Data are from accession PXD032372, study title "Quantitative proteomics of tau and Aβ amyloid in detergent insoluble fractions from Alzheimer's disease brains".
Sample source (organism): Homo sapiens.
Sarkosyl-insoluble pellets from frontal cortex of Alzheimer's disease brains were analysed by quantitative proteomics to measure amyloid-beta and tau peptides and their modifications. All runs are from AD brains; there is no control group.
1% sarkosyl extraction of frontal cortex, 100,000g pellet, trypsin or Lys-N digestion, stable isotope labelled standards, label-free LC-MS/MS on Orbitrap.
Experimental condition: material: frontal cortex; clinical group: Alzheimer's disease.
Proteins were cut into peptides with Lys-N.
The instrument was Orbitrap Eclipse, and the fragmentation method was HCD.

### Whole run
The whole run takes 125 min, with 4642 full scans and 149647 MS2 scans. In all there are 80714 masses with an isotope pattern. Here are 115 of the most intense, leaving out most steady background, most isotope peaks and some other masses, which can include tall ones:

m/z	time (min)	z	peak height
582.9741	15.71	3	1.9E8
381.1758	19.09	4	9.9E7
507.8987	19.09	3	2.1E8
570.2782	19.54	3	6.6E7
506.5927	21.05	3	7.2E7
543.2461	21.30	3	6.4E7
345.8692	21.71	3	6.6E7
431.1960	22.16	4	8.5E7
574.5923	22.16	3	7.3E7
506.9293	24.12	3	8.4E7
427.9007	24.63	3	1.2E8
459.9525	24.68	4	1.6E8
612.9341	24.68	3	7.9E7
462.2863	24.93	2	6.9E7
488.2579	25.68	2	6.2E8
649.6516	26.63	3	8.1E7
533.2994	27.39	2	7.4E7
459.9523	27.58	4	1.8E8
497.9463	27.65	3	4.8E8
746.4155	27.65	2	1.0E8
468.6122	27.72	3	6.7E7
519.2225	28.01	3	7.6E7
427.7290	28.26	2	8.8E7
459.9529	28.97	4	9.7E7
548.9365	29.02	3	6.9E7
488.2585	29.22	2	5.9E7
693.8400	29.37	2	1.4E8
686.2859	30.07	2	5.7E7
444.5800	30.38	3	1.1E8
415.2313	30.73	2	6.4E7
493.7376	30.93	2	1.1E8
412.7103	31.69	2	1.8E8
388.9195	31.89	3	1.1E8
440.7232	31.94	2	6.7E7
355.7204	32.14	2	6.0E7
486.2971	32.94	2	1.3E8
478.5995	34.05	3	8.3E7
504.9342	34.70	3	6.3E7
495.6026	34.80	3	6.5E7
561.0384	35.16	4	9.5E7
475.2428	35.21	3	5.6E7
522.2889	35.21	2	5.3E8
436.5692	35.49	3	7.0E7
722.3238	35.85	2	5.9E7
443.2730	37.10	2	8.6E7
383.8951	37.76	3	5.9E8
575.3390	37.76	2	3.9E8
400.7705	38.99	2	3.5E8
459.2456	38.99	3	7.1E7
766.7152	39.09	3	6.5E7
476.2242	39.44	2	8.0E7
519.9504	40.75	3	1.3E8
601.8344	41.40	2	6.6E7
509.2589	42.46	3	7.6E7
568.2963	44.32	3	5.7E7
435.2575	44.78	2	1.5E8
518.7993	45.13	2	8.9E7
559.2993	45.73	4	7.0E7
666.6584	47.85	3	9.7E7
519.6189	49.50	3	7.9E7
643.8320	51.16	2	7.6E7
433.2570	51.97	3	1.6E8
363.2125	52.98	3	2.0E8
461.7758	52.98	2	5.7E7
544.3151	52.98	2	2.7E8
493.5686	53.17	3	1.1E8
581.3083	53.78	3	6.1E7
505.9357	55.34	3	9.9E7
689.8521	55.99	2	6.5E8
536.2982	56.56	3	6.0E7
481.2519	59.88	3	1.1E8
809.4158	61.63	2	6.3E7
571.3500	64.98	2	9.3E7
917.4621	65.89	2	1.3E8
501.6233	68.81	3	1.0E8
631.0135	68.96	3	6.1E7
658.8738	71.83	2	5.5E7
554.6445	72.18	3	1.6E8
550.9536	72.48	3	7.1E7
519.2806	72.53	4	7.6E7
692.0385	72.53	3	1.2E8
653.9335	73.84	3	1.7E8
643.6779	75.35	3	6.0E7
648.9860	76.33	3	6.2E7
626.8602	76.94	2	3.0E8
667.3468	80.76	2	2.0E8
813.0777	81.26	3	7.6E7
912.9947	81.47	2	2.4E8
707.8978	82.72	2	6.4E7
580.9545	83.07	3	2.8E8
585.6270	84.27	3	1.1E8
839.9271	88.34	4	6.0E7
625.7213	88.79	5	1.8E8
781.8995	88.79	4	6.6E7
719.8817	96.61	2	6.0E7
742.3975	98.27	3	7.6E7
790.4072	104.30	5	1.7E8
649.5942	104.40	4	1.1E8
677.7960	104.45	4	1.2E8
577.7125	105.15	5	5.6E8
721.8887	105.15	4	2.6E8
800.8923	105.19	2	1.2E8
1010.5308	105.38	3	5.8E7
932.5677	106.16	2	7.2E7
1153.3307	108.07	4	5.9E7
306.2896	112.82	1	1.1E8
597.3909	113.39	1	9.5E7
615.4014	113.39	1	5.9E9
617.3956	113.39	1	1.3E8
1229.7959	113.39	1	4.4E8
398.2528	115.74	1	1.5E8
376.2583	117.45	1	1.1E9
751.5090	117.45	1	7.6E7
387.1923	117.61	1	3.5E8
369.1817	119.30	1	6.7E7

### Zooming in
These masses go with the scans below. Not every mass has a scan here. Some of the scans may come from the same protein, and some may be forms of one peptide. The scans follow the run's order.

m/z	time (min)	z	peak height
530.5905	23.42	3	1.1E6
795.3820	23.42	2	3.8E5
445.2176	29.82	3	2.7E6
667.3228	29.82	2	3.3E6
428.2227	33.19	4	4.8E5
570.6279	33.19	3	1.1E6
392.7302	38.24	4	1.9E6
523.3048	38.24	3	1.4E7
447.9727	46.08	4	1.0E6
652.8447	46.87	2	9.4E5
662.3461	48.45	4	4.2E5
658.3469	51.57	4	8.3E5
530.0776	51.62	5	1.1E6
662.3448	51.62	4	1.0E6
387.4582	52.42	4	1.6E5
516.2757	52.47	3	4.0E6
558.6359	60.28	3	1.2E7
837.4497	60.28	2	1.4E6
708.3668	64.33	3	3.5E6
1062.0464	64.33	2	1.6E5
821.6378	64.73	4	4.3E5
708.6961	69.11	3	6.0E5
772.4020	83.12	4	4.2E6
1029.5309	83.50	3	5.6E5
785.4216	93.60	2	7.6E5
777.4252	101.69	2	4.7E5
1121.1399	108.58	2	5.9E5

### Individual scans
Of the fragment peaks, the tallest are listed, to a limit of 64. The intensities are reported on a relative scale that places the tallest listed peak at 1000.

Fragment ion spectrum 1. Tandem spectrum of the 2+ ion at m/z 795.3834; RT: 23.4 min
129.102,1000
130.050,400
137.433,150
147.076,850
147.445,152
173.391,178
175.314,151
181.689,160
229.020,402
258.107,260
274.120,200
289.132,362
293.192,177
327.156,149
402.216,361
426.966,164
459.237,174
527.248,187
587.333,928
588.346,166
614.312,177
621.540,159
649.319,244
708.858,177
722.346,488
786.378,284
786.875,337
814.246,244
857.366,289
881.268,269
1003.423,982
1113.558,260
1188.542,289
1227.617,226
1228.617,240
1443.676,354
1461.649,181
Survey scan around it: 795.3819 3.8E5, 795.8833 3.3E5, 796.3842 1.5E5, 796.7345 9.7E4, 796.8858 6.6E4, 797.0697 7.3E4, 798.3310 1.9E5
Peak identities: y10 = 1003.423, b5 = 587.333, y1 = 147.076, b14^2 = 722.346, y1-17 = 130.050, b2 = 289.132, b3 = 402.216, b14 = 1443.676, parent-17^2 = 786.875, y12 = 1188.542, parent-18^2 = 786.378, y2-18 = 258.107, b11 = 1113.558, b13-17^2 = 649.319, b12 iso1 = 1228.617, b12 = 1227.617, int C(+57.02)I = 274.120, int PGGSLD = 527.248, y14 = 1461.649, b12^2 = 614.312, b4 = 459.237
Ranking:
* KC(+57.02)IGKPGGSLDNSEQ, probability 0.99

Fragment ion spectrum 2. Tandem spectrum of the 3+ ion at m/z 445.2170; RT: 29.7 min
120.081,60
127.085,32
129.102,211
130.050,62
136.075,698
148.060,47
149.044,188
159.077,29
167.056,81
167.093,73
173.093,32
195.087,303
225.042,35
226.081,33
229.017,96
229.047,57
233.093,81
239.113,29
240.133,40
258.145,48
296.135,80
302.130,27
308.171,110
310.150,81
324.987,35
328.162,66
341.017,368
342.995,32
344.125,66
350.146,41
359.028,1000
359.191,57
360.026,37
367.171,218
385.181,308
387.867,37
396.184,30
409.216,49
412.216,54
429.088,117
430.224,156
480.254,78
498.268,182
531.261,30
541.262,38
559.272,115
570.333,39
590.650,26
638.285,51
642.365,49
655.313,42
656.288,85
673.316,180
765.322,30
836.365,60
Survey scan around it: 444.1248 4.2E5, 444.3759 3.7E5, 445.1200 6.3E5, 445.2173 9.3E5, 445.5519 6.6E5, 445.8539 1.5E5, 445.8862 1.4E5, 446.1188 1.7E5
Peak identities: imm(Y) = 136.075, y4 = 385.181, int GH = 195.087, y4-18 = 367.171, y5 = 498.268, b6 = 673.316, b4 = 430.224, b5 = 559.272, int LGH = 308.171, b6-17 = 656.288, y3-18 = 310.150, int GHT = 296.135, y5-18 = 480.254, int GH-28 = 167.093, y3 = 328.162, b3 = 359.191, b4-18 = 412.216, int LGHT = 409.216, b2 = 258.145, b2-18 = 240.133, b5-18 = 541.262, y2-18 = 173.093, int HT = 239.113
Ranking:
* KETAENYLGHTA, probability 0.99

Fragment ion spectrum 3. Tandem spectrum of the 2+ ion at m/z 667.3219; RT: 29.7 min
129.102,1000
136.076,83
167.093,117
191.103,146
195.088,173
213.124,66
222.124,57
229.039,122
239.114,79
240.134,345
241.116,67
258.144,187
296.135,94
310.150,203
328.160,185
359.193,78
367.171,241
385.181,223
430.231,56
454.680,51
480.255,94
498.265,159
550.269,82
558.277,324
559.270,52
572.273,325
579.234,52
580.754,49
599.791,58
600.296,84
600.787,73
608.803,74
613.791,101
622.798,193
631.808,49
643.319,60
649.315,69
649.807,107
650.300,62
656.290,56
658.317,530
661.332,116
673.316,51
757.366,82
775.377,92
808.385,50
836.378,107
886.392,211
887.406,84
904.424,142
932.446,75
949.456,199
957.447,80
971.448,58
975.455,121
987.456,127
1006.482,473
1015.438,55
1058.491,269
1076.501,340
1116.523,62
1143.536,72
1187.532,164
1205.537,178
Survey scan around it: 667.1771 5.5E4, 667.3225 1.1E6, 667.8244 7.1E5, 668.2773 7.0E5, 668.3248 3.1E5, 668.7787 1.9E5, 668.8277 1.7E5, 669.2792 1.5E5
The same neutral mass as scan 2, at another charge and at about the same time. The peaks in common include scan 2's b2, b3, b4, b5, b6, y3, y4 and y5.
Peak identities: parent-18^2 = 658.317, b9 = 1006.482, b2-18 = 240.134, y10 = 1076.501, b10^2 = 572.273, y10-18 = 1058.491, y4-18 = 367.171, y4 = 385.181, y8-18 = 886.392, y3-18 = 310.150, b8 = 949.456, b11^2 = 622.798, b2 = 258.144, y3 = 328.160, y11 = 1205.537, int GH = 195.088, y11-18 = 1187.532, y5 = 498.265, y2 = 191.103, y8 = 904.424, y9 = 975.455, int GH-28 = 167.093, y6 = 661.332, b7 = 836.378, b11-18^2 = 613.791, int GHT = 296.135, y5-18 = 480.255, y7 = 775.377, y8-17 = 887.406, imm(Y) = 136.076, y7-18 = 757.366, y9-18 = 957.447, int HT = 239.114, b3 = 359.193, b8-17 = 932.446, b10 = 1143.536, b2-17 = 241.116, y6-18 = 643.319, b6-17 = 656.290, b4 = 430.231, b5 = 559.270, b6 = 673.316, a7 = 808.385
Ranking:
* KETAENYLGHTA, probability 0.99

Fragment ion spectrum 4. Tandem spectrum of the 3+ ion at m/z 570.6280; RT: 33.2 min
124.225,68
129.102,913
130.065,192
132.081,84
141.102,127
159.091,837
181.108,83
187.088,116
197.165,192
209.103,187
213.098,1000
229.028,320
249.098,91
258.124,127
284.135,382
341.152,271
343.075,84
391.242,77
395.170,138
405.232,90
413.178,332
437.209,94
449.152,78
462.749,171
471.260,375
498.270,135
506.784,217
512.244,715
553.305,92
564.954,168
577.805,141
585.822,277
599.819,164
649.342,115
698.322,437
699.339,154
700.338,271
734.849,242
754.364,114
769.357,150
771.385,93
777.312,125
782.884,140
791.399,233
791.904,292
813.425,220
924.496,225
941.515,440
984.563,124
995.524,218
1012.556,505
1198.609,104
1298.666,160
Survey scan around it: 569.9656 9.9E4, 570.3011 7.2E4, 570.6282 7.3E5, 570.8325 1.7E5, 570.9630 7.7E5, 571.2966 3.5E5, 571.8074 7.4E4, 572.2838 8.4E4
Peak identities: y2 = 213.098, imm(W) = 159.091, y5 = 512.244, b10 = 1012.556, b9 = 941.515, y6 = 698.322, y3 = 284.135, b9^2 = 471.260, y4 = 413.178, y15^2 iso1 = 791.904, y14^2 = 734.849, y15^2 = 791.399, b9-17 = 924.496, b10-17 = 995.524, b10^2 = 506.784, int AH = 209.103, b9-17^2 = 462.749, parent-17^3 = 564.954, b11^2 = 599.819, y7 = 769.357, y15-17^2 = 782.884, y4-18 = 395.170, b10-17^2 = 498.270, int AW = 258.124, a10 = 984.563, b12^2 = 649.342, b11 = 1198.609, b8-17^2 = 405.232, int AH-28 = 181.108
Ranking:
* KIVRASNGDAWVEAHG, probability 0.99

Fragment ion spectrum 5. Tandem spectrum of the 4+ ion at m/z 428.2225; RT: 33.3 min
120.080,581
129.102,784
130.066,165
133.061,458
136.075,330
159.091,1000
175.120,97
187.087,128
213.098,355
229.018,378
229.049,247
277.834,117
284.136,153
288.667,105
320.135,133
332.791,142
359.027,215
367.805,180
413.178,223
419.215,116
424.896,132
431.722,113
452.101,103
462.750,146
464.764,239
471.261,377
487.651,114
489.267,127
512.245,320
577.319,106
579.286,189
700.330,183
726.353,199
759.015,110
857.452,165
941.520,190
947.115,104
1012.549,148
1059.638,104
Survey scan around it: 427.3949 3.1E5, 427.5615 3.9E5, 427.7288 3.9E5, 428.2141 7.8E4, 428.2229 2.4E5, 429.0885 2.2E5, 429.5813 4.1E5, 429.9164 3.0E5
Same neutral mass as scan 4, in a different charge state and at about the same time. Recurring here: scan 4's b9, b9^2, b10, y2, y3, y4 and y5.
Peak identities: imm(W) = 159.091, b9^2 = 471.261, y2 = 213.098, y5 = 512.245, y4 = 413.178, b9 = 941.520, y3 = 284.136, b10 = 1012.549, b9-17^2 = 462.750
Ranking:
* KIVRASNGDAWVEAHG, probability 0.90

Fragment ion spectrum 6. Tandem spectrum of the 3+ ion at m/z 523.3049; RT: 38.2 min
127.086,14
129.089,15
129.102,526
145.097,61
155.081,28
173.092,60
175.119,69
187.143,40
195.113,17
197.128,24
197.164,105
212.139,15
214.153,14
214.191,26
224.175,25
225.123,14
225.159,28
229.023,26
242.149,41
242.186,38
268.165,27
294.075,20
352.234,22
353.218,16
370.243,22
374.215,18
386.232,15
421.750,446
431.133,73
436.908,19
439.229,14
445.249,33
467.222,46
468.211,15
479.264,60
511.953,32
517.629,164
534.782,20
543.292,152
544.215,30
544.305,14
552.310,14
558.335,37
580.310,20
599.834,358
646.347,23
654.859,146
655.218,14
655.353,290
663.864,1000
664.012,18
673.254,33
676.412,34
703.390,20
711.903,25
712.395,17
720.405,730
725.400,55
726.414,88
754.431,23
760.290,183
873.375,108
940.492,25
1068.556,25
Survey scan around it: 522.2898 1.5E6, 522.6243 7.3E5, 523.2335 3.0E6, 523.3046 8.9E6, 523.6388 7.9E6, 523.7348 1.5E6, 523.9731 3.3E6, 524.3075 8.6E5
Peak identities: y12^2 = 663.864, y13^2 = 720.405, y8^2 = 421.750, y11^2 = 599.834, y12-17^2 = 655.353, parent-17^3 = 517.629, y10^2 = 543.292, y12-18^2 = 654.859, b6 = 726.414, y1 = 175.119, y9^2 = 479.264, int IQ = 242.149, b2 = 242.186, y5 = 558.335, y4 = 445.249, b2-17 = 225.159, a2 = 214.191, y10-17 = 1068.556, y9-17 = 940.492, b2-18 = 224.175, y7-17 = 754.431, b3-18 = 352.234, b3 = 370.243, y10-17^2 = 534.782, y3 = 374.215, b3-17 = 353.218, y7^2 = 386.232, int IQ-28 = 214.153
Ranking:
* KIQLQDAGRIAAQR, probability 0.99

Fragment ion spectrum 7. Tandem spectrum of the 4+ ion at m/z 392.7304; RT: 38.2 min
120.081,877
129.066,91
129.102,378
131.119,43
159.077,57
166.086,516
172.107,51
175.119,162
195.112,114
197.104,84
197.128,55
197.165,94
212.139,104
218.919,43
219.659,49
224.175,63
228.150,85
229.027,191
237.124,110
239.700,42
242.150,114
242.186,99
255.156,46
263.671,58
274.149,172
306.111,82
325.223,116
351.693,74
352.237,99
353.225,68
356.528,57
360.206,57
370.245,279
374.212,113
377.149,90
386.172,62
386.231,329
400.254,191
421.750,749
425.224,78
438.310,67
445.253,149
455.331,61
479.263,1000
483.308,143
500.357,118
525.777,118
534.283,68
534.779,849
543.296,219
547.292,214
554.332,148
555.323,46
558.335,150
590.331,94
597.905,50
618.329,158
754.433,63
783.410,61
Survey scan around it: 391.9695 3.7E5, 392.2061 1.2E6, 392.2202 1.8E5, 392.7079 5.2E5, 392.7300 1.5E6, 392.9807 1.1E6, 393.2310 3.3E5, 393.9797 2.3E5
The same neutral mass as scan 6, at another charge and at about the same time. Shared peaks include that scan's y1, y3, y4, y5, y7^2, y8^2, y9^2 and y10^2.
Peak identities: y9^2 = 479.263, y10-17^2 = 534.779, y8^2 = 421.750, y7^2 = 386.231, b3 = 370.245, y10^2 = 543.296, y1 = 175.119, y5 = 558.335, y4 = 445.253, int IQ = 242.150, y3 = 374.212, b3-18 = 352.237, b2 = 242.186, int AG = 129.066, y10-18^2 = 534.283, b2-18 = 224.175, y7-17 = 754.433
Ranking:
* KIQLQDAGRIAAQR, probability 0.99

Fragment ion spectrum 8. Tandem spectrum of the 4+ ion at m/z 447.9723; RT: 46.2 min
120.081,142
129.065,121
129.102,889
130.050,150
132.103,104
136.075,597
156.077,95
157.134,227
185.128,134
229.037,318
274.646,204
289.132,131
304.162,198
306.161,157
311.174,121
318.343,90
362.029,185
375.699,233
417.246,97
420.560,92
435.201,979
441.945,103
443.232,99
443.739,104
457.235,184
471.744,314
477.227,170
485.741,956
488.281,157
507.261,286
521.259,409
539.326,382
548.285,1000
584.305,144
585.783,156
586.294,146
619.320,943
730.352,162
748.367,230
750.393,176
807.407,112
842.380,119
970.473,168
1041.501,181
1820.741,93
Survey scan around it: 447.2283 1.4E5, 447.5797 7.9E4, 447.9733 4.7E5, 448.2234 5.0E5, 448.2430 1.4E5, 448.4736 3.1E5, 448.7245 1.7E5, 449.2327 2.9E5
Peak identities: b5 = 619.320, y10^2 = 521.259, b6 = 748.367, y10 = 1041.501, b6-18 = 730.352, y11^2 = 585.783
Ranking:
* KELM(+15.99)TEGEHIATEITA, probability 0.55
* another sequence or form, probability 0.45

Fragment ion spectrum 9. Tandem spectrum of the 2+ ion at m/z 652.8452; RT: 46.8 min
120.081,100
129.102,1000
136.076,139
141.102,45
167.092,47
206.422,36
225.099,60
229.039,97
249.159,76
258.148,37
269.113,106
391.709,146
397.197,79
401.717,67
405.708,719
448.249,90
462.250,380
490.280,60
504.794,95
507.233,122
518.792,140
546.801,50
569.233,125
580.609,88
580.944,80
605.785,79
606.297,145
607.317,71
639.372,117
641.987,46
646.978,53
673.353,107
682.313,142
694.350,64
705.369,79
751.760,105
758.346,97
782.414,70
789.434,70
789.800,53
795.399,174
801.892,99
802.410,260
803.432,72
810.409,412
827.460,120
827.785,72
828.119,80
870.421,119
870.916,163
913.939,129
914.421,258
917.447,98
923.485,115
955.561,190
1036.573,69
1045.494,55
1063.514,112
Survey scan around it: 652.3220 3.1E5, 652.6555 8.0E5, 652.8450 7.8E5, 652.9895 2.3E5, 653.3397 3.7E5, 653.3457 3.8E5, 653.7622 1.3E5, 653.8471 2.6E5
Peak identities: b8^2 = 405.708, b8 = 810.409, b9^2 = 462.250, b10^2 = 518.792, imm(Y) = 136.076, b9 = 923.485, b7 = 673.353, y2 = 269.113, b8-17^2 = 397.197, a8 = 782.414, b10 = 1036.573, y10-18 = 1045.494
Ranking:
* KITDSAGHILYS, probability 0.90

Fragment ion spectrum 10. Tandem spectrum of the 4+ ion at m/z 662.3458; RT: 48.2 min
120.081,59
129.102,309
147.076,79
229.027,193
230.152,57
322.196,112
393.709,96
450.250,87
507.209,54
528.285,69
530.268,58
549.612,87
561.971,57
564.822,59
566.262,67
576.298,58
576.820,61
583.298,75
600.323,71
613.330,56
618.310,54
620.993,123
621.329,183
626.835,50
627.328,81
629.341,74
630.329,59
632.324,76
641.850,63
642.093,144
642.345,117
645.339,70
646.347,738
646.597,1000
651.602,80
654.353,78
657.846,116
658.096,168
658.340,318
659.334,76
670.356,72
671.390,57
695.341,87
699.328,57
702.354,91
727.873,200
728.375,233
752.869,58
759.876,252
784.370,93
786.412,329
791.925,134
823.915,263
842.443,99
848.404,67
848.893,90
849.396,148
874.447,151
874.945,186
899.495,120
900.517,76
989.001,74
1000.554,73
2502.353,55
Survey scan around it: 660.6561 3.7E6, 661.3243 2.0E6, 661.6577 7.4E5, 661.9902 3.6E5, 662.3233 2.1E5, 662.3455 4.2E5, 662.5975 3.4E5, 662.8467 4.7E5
Peak identities: parent-64^4 iso1 = 646.597, parent-64^4 = 646.347, b7 = 786.412, b17^3 = 658.340, y14^2 = 823.915, y13^2 = 759.876, y13-64^2 iso1 = 728.375, y13-64^2 = 727.873, y15^2 iso1 = 874.945, y16^3 iso1 = 621.329, parent-17^4 = 658.096, y15^2 = 874.447, y14-64^2 = 791.925, y16^3 = 620.993, b8 = 899.495, parent-18^4 = 657.846, y15-64^2 = 842.443, b7^2 = 393.709, y12^2 = 702.354, y14^3 = 549.612, b8^2 = 450.250, b6-17 = 654.353, y17^3 = 659.334, y15^3 = 583.298, b9 = 1000.554, b12-18^2 = 670.356, y11^2 = 645.339, b10^2 = 564.822, b13^2 = 752.869, b6 = 671.390, b11-18^2 = 613.330
Ranking:
* KRETGVDLTKDNM(+15.99)ALQRVREAAE, probability 0.90

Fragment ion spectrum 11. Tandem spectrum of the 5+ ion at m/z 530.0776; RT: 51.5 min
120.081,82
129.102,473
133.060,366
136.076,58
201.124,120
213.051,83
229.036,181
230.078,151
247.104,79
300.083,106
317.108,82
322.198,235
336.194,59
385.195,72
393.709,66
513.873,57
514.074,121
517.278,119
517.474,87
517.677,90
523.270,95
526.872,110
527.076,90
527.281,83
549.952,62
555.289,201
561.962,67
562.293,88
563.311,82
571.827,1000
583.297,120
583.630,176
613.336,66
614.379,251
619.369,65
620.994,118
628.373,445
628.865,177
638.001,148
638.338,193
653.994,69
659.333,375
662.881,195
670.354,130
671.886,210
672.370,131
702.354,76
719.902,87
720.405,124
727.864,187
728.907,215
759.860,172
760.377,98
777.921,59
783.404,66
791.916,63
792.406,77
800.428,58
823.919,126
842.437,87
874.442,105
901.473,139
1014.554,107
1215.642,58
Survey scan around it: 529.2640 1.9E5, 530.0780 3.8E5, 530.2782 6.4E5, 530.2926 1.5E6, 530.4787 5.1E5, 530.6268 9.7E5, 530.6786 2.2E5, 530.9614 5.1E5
The same neutral mass as scan 10, at another charge, but 3 min later. Shared peaks include that scan's b7^2, y12^2, y13^2, y14^2, y15^2, y15^3, y16^3 and y17^3.
Peak identities: y10^2 = 571.827, y17^3 = 659.333, b5-17 = 555.289, y15^3 iso1 = 583.630, y13^2 = 759.860, b12-18^2 = 670.354, y14^2 = 823.919, y15^3 = 583.297, parent-64^5 = 517.278, y16^3 = 620.994, y15^2 = 874.442, parent-64^5 iso2 = 517.677, y15-64^2 = 842.437, parent-64^5 iso1 = 517.474, y10-17^2 = 563.311, y12^2 = 702.354, b7-17^2 = 385.195, b11-18^2 = 613.336, b7^2 = 393.709, y14-64^2 = 791.916, b6^2 = 336.194
Ranking:
* KRETGVDLTKDNM(+15.99)ALQRVREAAE, probability 0.90

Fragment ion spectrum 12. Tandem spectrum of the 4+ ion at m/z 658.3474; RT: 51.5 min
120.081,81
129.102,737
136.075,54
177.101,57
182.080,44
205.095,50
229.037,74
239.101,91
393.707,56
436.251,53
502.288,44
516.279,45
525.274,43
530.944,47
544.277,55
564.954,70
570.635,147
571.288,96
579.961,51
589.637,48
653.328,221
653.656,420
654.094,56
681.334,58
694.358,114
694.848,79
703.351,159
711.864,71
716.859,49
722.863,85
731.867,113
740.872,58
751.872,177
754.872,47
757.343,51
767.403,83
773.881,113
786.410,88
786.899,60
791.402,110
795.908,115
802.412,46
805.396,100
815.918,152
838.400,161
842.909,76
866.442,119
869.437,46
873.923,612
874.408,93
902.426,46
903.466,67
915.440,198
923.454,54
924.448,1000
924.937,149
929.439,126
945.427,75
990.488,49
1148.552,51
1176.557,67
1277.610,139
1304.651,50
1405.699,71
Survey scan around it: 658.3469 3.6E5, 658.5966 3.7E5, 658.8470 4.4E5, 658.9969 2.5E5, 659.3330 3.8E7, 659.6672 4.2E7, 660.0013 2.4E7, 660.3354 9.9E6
Compared with scan 11, the neutral mass is about 15.99 Da lighter. Shared peaks include that scan's b7^2. Moved by the same mass, divided by the ion's charge: scan 11's y12^2 to 694.358, y13^2 to 751.872, y14^2 to 815.918, y15^2 to 866.442.
Peak identities: y13^2 = 751.872, y14^2 = 815.918, y15^2 = 866.442, y12^2 = 694.358, b7 = 786.410, parent-17^4 = 654.094, b7^2 = 393.707, y14^3 = 544.277
Ranking:
* KRETGVDLTKDNMALQRVREAAE, probability 0.60
* another sequence or form, probability 0.40

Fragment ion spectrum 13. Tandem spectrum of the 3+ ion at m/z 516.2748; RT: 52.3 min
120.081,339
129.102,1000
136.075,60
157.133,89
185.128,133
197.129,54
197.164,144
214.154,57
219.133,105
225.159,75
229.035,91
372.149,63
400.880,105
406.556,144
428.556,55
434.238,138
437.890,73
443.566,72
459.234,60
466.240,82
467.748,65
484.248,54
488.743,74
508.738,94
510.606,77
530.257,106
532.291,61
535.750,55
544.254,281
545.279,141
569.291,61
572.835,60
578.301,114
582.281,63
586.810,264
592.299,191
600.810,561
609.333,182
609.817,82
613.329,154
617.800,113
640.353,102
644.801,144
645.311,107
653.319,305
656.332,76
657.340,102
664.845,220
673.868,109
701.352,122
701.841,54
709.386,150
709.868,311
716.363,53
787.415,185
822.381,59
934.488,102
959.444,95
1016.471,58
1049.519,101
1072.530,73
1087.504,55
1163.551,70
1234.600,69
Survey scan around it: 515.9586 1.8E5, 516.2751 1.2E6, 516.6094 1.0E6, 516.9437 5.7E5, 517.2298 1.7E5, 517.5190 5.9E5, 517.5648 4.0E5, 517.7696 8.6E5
Peak identities: b10^2 = 600.810, imm(F) = 120.081, y12^2 = 709.868, y11^2 = 653.319, b11^2 = 664.845, b10-17^2 = 592.299, y6 = 787.415, b6 = 613.329, y11-17^2 = 644.801, int LA = 185.128, y12-17^2 = 701.352, y10^2 = 617.800, y2 = 219.133, y7 = 934.488, y5 = 640.353, y8 = 1049.519, int LA-28 = 157.133, y4-18 = 466.240, parent-17^3 = 510.606, b11-17^2 = 656.332, b2-17 = 225.159, y9 = 1163.551, y10 = 1234.600, y7^2 = 467.748, int AAND = 372.149, y9^2 = 582.281, int FRHQ = 569.291, b9^2 = 532.291, y7-17^2 = 459.234, y4 = 484.248
Ranking:
* KLAANDFFRHQLS, probability 0.99

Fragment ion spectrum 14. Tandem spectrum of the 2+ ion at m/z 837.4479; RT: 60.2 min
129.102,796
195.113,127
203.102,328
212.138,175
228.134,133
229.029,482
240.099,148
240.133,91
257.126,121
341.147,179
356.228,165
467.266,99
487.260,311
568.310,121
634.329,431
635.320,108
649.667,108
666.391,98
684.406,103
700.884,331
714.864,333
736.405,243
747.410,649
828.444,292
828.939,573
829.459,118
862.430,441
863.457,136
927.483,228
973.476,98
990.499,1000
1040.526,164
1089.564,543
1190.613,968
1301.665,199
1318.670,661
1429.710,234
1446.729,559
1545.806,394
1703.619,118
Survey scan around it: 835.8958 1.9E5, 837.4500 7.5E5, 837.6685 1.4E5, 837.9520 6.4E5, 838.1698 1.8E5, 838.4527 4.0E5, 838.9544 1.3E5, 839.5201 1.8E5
Peak identities: y9 = 990.499, y11 = 1190.613, y12 = 1318.670, y7 = 747.410, parent-17^2 = 828.939, y13 = 1446.729, y10 = 1089.564, y8 = 862.430, y6 = 634.329, y14 = 1545.806, y13-18^2 = 714.864, b12^2 = 700.884, y2 = 203.102, y5 = 487.260, parent-18^2 = 828.444, b13^2 = 736.405, y13-17 = 1429.710, b8 = 927.483, b3 = 356.228, int VQ = 228.134, b5-17 = 568.310, b6 = 684.406, b4-17 = 467.266, y9-17 = 973.476, b6-18 = 666.391
Ranking:
* KVQQTVQDLFGRAPS, probability 0.99

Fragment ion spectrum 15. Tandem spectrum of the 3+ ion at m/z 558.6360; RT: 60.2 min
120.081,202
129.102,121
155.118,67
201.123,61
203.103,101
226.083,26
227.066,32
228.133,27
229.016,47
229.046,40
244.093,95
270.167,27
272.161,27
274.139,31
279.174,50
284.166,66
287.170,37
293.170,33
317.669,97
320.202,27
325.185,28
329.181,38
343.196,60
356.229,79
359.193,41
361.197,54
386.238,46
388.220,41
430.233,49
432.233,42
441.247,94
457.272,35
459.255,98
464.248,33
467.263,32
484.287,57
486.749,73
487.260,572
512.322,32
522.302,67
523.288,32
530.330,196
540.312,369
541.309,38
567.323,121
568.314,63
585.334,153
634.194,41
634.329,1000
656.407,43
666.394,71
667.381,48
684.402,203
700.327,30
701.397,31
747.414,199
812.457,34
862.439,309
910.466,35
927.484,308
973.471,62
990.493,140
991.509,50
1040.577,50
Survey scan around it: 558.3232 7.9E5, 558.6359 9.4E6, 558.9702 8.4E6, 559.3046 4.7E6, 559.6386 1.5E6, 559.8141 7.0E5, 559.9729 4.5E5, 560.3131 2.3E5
Same neutral mass as scan 14, at another charge and at about the same time. Shared peaks include that scan's b6, b8, y2, y5, y6, y7, y8 and y9.
Peak identities: y6 = 634.329, y5 = 487.260, y8 = 862.439, b8 = 927.484, b6 = 684.402, imm(F) = 120.081, y7 = 747.414, b5 = 585.334, y9 = 990.493, b5-18 = 567.323, y2 = 203.103, y6^2 = 317.669, int QD = 244.093, b3 = 356.229, y9-18^2 = 486.749, b6-18 = 666.394, b5-18^2 = 284.166, b5-17 = 568.314, y9-17 = 973.471, int TV = 201.123, b4 = 484.287, int FGR = 361.197, b9 = 1040.577, b6-17 = 667.381, a6 = 656.407, int FGRA = 432.233, int QTV = 329.181, b8-17 = 910.466, b7 = 812.457, b8^2 = 464.248, b5^2 = 293.170, b4-17 = 467.263, y3 = 274.139, int VQ = 228.133
Ranking:
* KVQQTVQDLFGRAPS, probability 0.99

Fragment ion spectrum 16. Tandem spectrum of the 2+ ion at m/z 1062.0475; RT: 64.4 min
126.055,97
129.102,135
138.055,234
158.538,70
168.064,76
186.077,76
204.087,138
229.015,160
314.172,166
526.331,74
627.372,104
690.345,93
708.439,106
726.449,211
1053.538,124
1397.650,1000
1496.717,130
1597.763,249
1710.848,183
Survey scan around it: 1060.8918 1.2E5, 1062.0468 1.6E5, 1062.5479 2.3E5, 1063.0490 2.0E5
Peak identities: y12 = 1397.650, y14 = 1597.763, b7 = 726.449, y15 = 1710.848, y13 = 1496.717, parent-17^2 = 1053.538, b7-18 = 708.439, b6 = 627.372, y6 = 690.345, b5 = 526.331
Ranking:
* KNAVITVPAYFNDSQRQAT, probability 0.90

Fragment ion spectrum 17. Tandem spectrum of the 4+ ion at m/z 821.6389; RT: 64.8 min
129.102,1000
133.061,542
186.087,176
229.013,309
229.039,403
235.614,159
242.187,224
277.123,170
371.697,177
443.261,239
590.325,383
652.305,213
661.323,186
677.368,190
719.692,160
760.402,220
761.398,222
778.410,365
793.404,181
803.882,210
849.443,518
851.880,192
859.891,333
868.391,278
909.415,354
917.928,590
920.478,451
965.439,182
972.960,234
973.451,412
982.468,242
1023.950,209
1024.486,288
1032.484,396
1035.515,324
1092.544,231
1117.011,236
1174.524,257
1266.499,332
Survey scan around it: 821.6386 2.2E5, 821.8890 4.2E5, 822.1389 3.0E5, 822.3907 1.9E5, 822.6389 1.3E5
Peak identities: y16^2 = 917.928, y1 = 133.061, b8 = 849.443, b9 = 920.478, y17-17^2 = 973.451, y18^2 = 1032.484, b5 = 590.325, b7 = 778.410, y16-17^2 = 909.415, y15-17^2 = 859.891, y11 = 1266.499, b10 = 1035.515, y15^2 = 868.391, b4 = 443.261, y17-18^2 = 972.960, b11 = 1092.544, int IK = 242.187, b7-18 = 760.402, b13-18^2 = 652.305, y14^2 = 803.882, y18-17^2 = 1023.950, b6 = 677.368, b13^2 = 661.323, int GQ = 186.087
Ranking:
* KSQVFSTAADGQTQVEIKVC(+57.02)QGEREMAGDN, probability 0.99

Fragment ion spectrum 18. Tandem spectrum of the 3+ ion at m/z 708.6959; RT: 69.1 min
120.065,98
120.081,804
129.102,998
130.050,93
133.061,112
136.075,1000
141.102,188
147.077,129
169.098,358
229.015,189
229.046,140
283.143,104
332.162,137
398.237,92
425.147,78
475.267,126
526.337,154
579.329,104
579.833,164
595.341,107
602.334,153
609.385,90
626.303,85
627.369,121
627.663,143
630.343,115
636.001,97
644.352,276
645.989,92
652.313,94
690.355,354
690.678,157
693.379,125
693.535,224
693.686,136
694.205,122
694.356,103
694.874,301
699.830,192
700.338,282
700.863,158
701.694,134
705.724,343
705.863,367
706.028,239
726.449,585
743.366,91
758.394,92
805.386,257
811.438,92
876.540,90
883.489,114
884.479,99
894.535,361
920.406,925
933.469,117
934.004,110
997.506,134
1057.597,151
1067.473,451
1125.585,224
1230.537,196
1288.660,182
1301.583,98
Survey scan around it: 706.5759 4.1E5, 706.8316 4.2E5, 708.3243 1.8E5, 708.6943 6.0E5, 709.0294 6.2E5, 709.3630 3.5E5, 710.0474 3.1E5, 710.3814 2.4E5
Compared with scan 16, the neutral mass is about 0.99 Da heavier. The peaks in common include scan 16's b5, b7 and y6.
Peak identities: imm(Y) = 136.075, y8 = 920.406, imm(F) = 120.081, b7 = 726.449, y9 = 1067.473, b9 = 894.535, int PA = 169.098, y6 = 690.355, y7 = 805.386, y10 = 1230.537, y12^2 = 699.830, int PA-28 = 141.102, b5 = 526.337, b10 = 1057.597, int PAY = 332.162, y4 = 475.267, y1 = 120.065, y11 = 1301.583, int NAVI = 398.237, b9-18 = 876.540
Ranking:
* KNAVITVPAYFN(+0.98)DSQRQAT, probability 0.99

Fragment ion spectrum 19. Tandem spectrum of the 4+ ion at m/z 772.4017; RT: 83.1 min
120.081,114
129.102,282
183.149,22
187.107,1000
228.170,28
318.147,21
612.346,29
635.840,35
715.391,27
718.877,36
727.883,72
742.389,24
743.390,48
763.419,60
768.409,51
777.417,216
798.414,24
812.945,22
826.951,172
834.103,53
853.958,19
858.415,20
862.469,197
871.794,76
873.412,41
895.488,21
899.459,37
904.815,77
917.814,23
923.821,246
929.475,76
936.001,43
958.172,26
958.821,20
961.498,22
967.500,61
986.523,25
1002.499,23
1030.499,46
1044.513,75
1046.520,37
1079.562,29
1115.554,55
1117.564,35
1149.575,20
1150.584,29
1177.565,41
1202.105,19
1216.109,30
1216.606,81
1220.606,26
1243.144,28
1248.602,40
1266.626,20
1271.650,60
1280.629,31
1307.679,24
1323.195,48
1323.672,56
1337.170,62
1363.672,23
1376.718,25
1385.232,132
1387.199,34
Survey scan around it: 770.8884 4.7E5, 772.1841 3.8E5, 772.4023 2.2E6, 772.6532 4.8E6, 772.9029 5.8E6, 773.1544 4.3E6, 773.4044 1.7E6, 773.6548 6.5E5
Peak identities: y2 = 187.107, b27^3 = 923.821, b15^2 = 777.417, b17^2 = 862.469, b16^2 = 826.951, b27^2 = 1385.232, imm(F) = 120.081, y12 = 1216.606, b26^3 = 904.815, b25^3 = 871.794, y9 = 929.475, y10 = 1044.513, b14^2 = 727.883, b28^3 = 967.500, y11 = 1115.554, b24^3 = 834.103, b18^2 = 936.001, b14-18^2 = 718.877, b12^2 = 635.840, b21^2 = 1079.562, b2 = 228.170, b19^2 = 986.523, b27-17^2 = 1376.718, y13 = 1363.672, y3 = 318.147, b17-17^2 = 853.958
Ranking:
* KVLENAEGARTTPSVVAFTADGERLVGMPA, probability 0.99

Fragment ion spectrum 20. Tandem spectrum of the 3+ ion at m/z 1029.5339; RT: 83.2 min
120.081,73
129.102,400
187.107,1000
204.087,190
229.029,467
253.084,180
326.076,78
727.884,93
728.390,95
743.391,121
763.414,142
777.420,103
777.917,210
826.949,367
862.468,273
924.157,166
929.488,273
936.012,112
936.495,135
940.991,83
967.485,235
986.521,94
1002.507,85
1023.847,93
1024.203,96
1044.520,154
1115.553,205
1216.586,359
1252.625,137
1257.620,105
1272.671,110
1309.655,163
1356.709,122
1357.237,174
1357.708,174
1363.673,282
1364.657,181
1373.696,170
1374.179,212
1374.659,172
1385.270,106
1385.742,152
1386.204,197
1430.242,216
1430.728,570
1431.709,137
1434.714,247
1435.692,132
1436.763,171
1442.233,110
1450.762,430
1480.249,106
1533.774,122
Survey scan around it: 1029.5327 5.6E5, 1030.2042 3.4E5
Same neutral mass as scan 19, in a different charge state and at about the same time. Recurring here: that scan's b18^2, b19^2, y2, y9, y10, y11, y12 and y13.
Peak identities: y2 = 187.107, b28^2 = 1450.762, b16^2 = 826.949, y12 = 1216.586, y13 = 1363.673, y9 = 929.488, b17^2 = 862.468, y14 = 1434.714, y28^2 = 1430.242, y11 = 1115.553, y27-18^2 = 1364.657, b14-18 = 1436.763, y27^2 = 1373.696, y10 = 1044.520, y15 = 1533.774, b26^2 = 1356.709, b18^2 = 936.012, b28-17^2 = 1442.233, b15^2 = 777.420, b14^2 iso1 = 728.390, b19^2 = 986.521, b14^2 = 727.884, parent-17^3 = 1023.847, imm(F) = 120.081
Ranking:
* KVLENAEGARTTPSVVAFTADGERLVGMPA, probability 0.90

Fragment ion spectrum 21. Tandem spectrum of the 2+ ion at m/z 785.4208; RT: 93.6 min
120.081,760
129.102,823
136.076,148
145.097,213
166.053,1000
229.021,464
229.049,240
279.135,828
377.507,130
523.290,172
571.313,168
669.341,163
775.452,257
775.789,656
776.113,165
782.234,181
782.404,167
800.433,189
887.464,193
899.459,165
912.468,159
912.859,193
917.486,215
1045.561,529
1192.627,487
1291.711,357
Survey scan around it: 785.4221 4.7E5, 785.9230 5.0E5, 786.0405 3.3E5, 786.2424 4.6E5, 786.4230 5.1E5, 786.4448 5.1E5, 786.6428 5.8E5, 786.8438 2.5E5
Peak identities: y1 = 166.053, y2 = 279.135, imm(F) = 120.081, b10 = 1045.561, b11 = 1192.627, b12 = 1291.711, b10^2 = 523.290, b5-18 = 571.313, imm(Y) = 136.076
Ranking:
* KLYSPSQIGAFVLM(+15.99), probability 0.90

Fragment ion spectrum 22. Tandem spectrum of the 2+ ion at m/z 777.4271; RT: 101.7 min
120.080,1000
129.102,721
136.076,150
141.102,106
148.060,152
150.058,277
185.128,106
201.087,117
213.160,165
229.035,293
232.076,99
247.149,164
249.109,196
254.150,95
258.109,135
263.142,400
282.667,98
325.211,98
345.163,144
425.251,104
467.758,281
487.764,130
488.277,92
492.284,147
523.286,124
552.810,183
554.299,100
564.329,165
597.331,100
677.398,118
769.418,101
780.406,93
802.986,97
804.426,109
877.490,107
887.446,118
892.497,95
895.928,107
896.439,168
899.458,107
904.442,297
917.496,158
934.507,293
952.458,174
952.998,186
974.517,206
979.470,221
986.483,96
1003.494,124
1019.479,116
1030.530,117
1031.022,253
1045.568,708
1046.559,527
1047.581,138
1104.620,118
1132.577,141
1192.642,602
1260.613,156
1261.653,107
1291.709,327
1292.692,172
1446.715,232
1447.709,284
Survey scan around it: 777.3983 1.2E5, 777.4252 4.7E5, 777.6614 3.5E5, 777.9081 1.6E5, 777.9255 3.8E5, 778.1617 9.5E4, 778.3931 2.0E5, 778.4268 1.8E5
Against scan 21, this peptide measures about 15.99 Da lighter. Recurring here: scan 21's b10, b10^2, b11 and b12. Shifted by that mass: that scan's y2 to 263.142.
Peak identities: imm(F) = 120.080, b10 = 1045.568, b11 = 1192.642, y2 = 263.142, b12 = 1291.709, y1 = 150.058, b9 = 974.517, b8 = 917.496, imm(Y) = 136.076, b4 = 492.284, y11-17 = 1132.577, b9^2 = 487.764, b10^2 = 523.286, b7 = 804.426
Ranking:
* KLYSPSQIGAFVLM, probability 0.90

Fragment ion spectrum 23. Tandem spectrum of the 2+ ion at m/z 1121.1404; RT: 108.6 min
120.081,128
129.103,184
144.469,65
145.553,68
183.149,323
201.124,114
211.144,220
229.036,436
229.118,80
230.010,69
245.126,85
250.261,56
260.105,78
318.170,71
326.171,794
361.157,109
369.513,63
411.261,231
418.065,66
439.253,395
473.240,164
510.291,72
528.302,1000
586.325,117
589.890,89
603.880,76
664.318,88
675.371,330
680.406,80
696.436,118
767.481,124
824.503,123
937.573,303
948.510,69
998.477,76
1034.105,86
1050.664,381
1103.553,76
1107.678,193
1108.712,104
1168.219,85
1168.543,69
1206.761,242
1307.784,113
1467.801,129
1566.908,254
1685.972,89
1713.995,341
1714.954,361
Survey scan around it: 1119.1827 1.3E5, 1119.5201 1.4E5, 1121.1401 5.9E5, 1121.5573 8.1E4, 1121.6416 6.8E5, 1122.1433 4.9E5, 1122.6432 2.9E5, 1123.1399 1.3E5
Peak identities: y5 = 528.302, int PID = 326.171, int PIDL = 439.253, b11 = 1050.664, b17 = 1713.995, y6 = 675.371, int PI-28 = 183.149, b10 = 937.573, b16 = 1566.908, b13 = 1206.761, int PI = 211.144, b12 = 1107.678, int FPID = 473.240, imm(F) = 120.081, b8 = 767.481, b9 = 824.503, b7 = 696.436, int VT = 201.124, b14 = 1307.784, a17 = 1685.972, int FP = 245.126, int ID = 229.118, int C(+57.02)V = 260.105, b13^2 = 603.880, y5-18 = 510.291, y3 = 318.170
Ranking:
* KLINGGIAGLIGVTC(+57.02)VFPIDLA, probability 0.99

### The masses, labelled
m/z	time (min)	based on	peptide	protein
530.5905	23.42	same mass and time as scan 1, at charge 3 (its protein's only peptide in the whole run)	KC(+57.02)IGKPGGSLDNSEQ	TIMM13 (rests on one peptide)
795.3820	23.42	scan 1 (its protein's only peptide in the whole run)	KC(+57.02)IGKPGGSLDNSEQ	TIMM13 (rests on one peptide)
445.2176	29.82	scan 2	KETAENYLGHTA	HSPA9
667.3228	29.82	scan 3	KETAENYLGHTA	HSPA9
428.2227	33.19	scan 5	KIVRASNGDAWVEAHG	HSPA9
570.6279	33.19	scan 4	KIVRASNGDAWVEAHG	HSPA9
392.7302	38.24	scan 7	KIQLQDAGRIAAQR	SLC25A22
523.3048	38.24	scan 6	KIQLQDAGRIAAQR	SLC25A22
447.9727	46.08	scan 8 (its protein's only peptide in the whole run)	KELM(+15.99)TEGEHIATEITA (uncertain)	ARHGAP5, if the peptide is right (rests on one peptide)
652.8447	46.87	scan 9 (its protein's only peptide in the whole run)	KITDSAGHILYS	TMED10 (rests on one peptide)
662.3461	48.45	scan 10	KRETGVDLTKDNM(+15.99)ALQRVREAAE	HSPA9
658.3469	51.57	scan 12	KRETGVDLTKDNMALQRVREAAE (uncertain)	HSPA9, if the peptide is right
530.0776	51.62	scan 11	KRETGVDLTKDNM(+15.99)ALQRVREAAE	HSPA9
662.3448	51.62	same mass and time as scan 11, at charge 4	KRETGVDLTKDNM(+15.99)ALQRVREAAE	HSPA9
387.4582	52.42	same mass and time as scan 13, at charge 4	KLAANDFFRHQLS	SLC25A22
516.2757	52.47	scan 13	KLAANDFFRHQLS	SLC25A22
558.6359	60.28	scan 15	KVQQTVQDLFGRAPS	HSPA9
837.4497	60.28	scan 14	KVQQTVQDLFGRAPS	HSPA9
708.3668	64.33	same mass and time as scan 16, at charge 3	KNAVITVPAYFNDSQRQAT	HSPA9
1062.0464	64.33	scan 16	KNAVITVPAYFNDSQRQAT	HSPA9
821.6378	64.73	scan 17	KSQVFSTAADGQTQVEIKVC(+57.02)QGEREMAGDN	HSPA9
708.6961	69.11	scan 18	KNAVITVPAYFN(+0.98)DSQRQAT	HSPA9
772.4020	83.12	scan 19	KVLENAEGARTTPSVVAFTADGERLVGMPA	HSPA9
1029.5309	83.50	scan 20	KVLENAEGARTTPSVVAFTADGERLVGMPA	HSPA9
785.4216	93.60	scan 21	KLYSPSQIGAFVLM(+15.99)	HSPA9
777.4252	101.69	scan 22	KLYSPSQIGAFVLM	HSPA9
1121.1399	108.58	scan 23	KLINGGIAGLIGVTC(+57.02)VFPIDLA	SLC25A22

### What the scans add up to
- Scans 2, 3, 4, 5, 10, 11, 14, 15, 16, 17, 18, 19, 20, 21 and 22: 8 peptides of Stress-70 protein, mitochondrial (HSPA9, P38646). These scans cover residues 76-105, 143-172, 175-205, 291-313, 394-408 and 468-497 of its 679 residues. Scan 12 may belong here too.
- Scans 6, 7, 13 and 23: 3 peptides of Mitochondrial glutamate carrier 1 (SLC25A22, Q9H936). These scans cover residues 11-32, 83-95 and 128-141 of its 323 residues.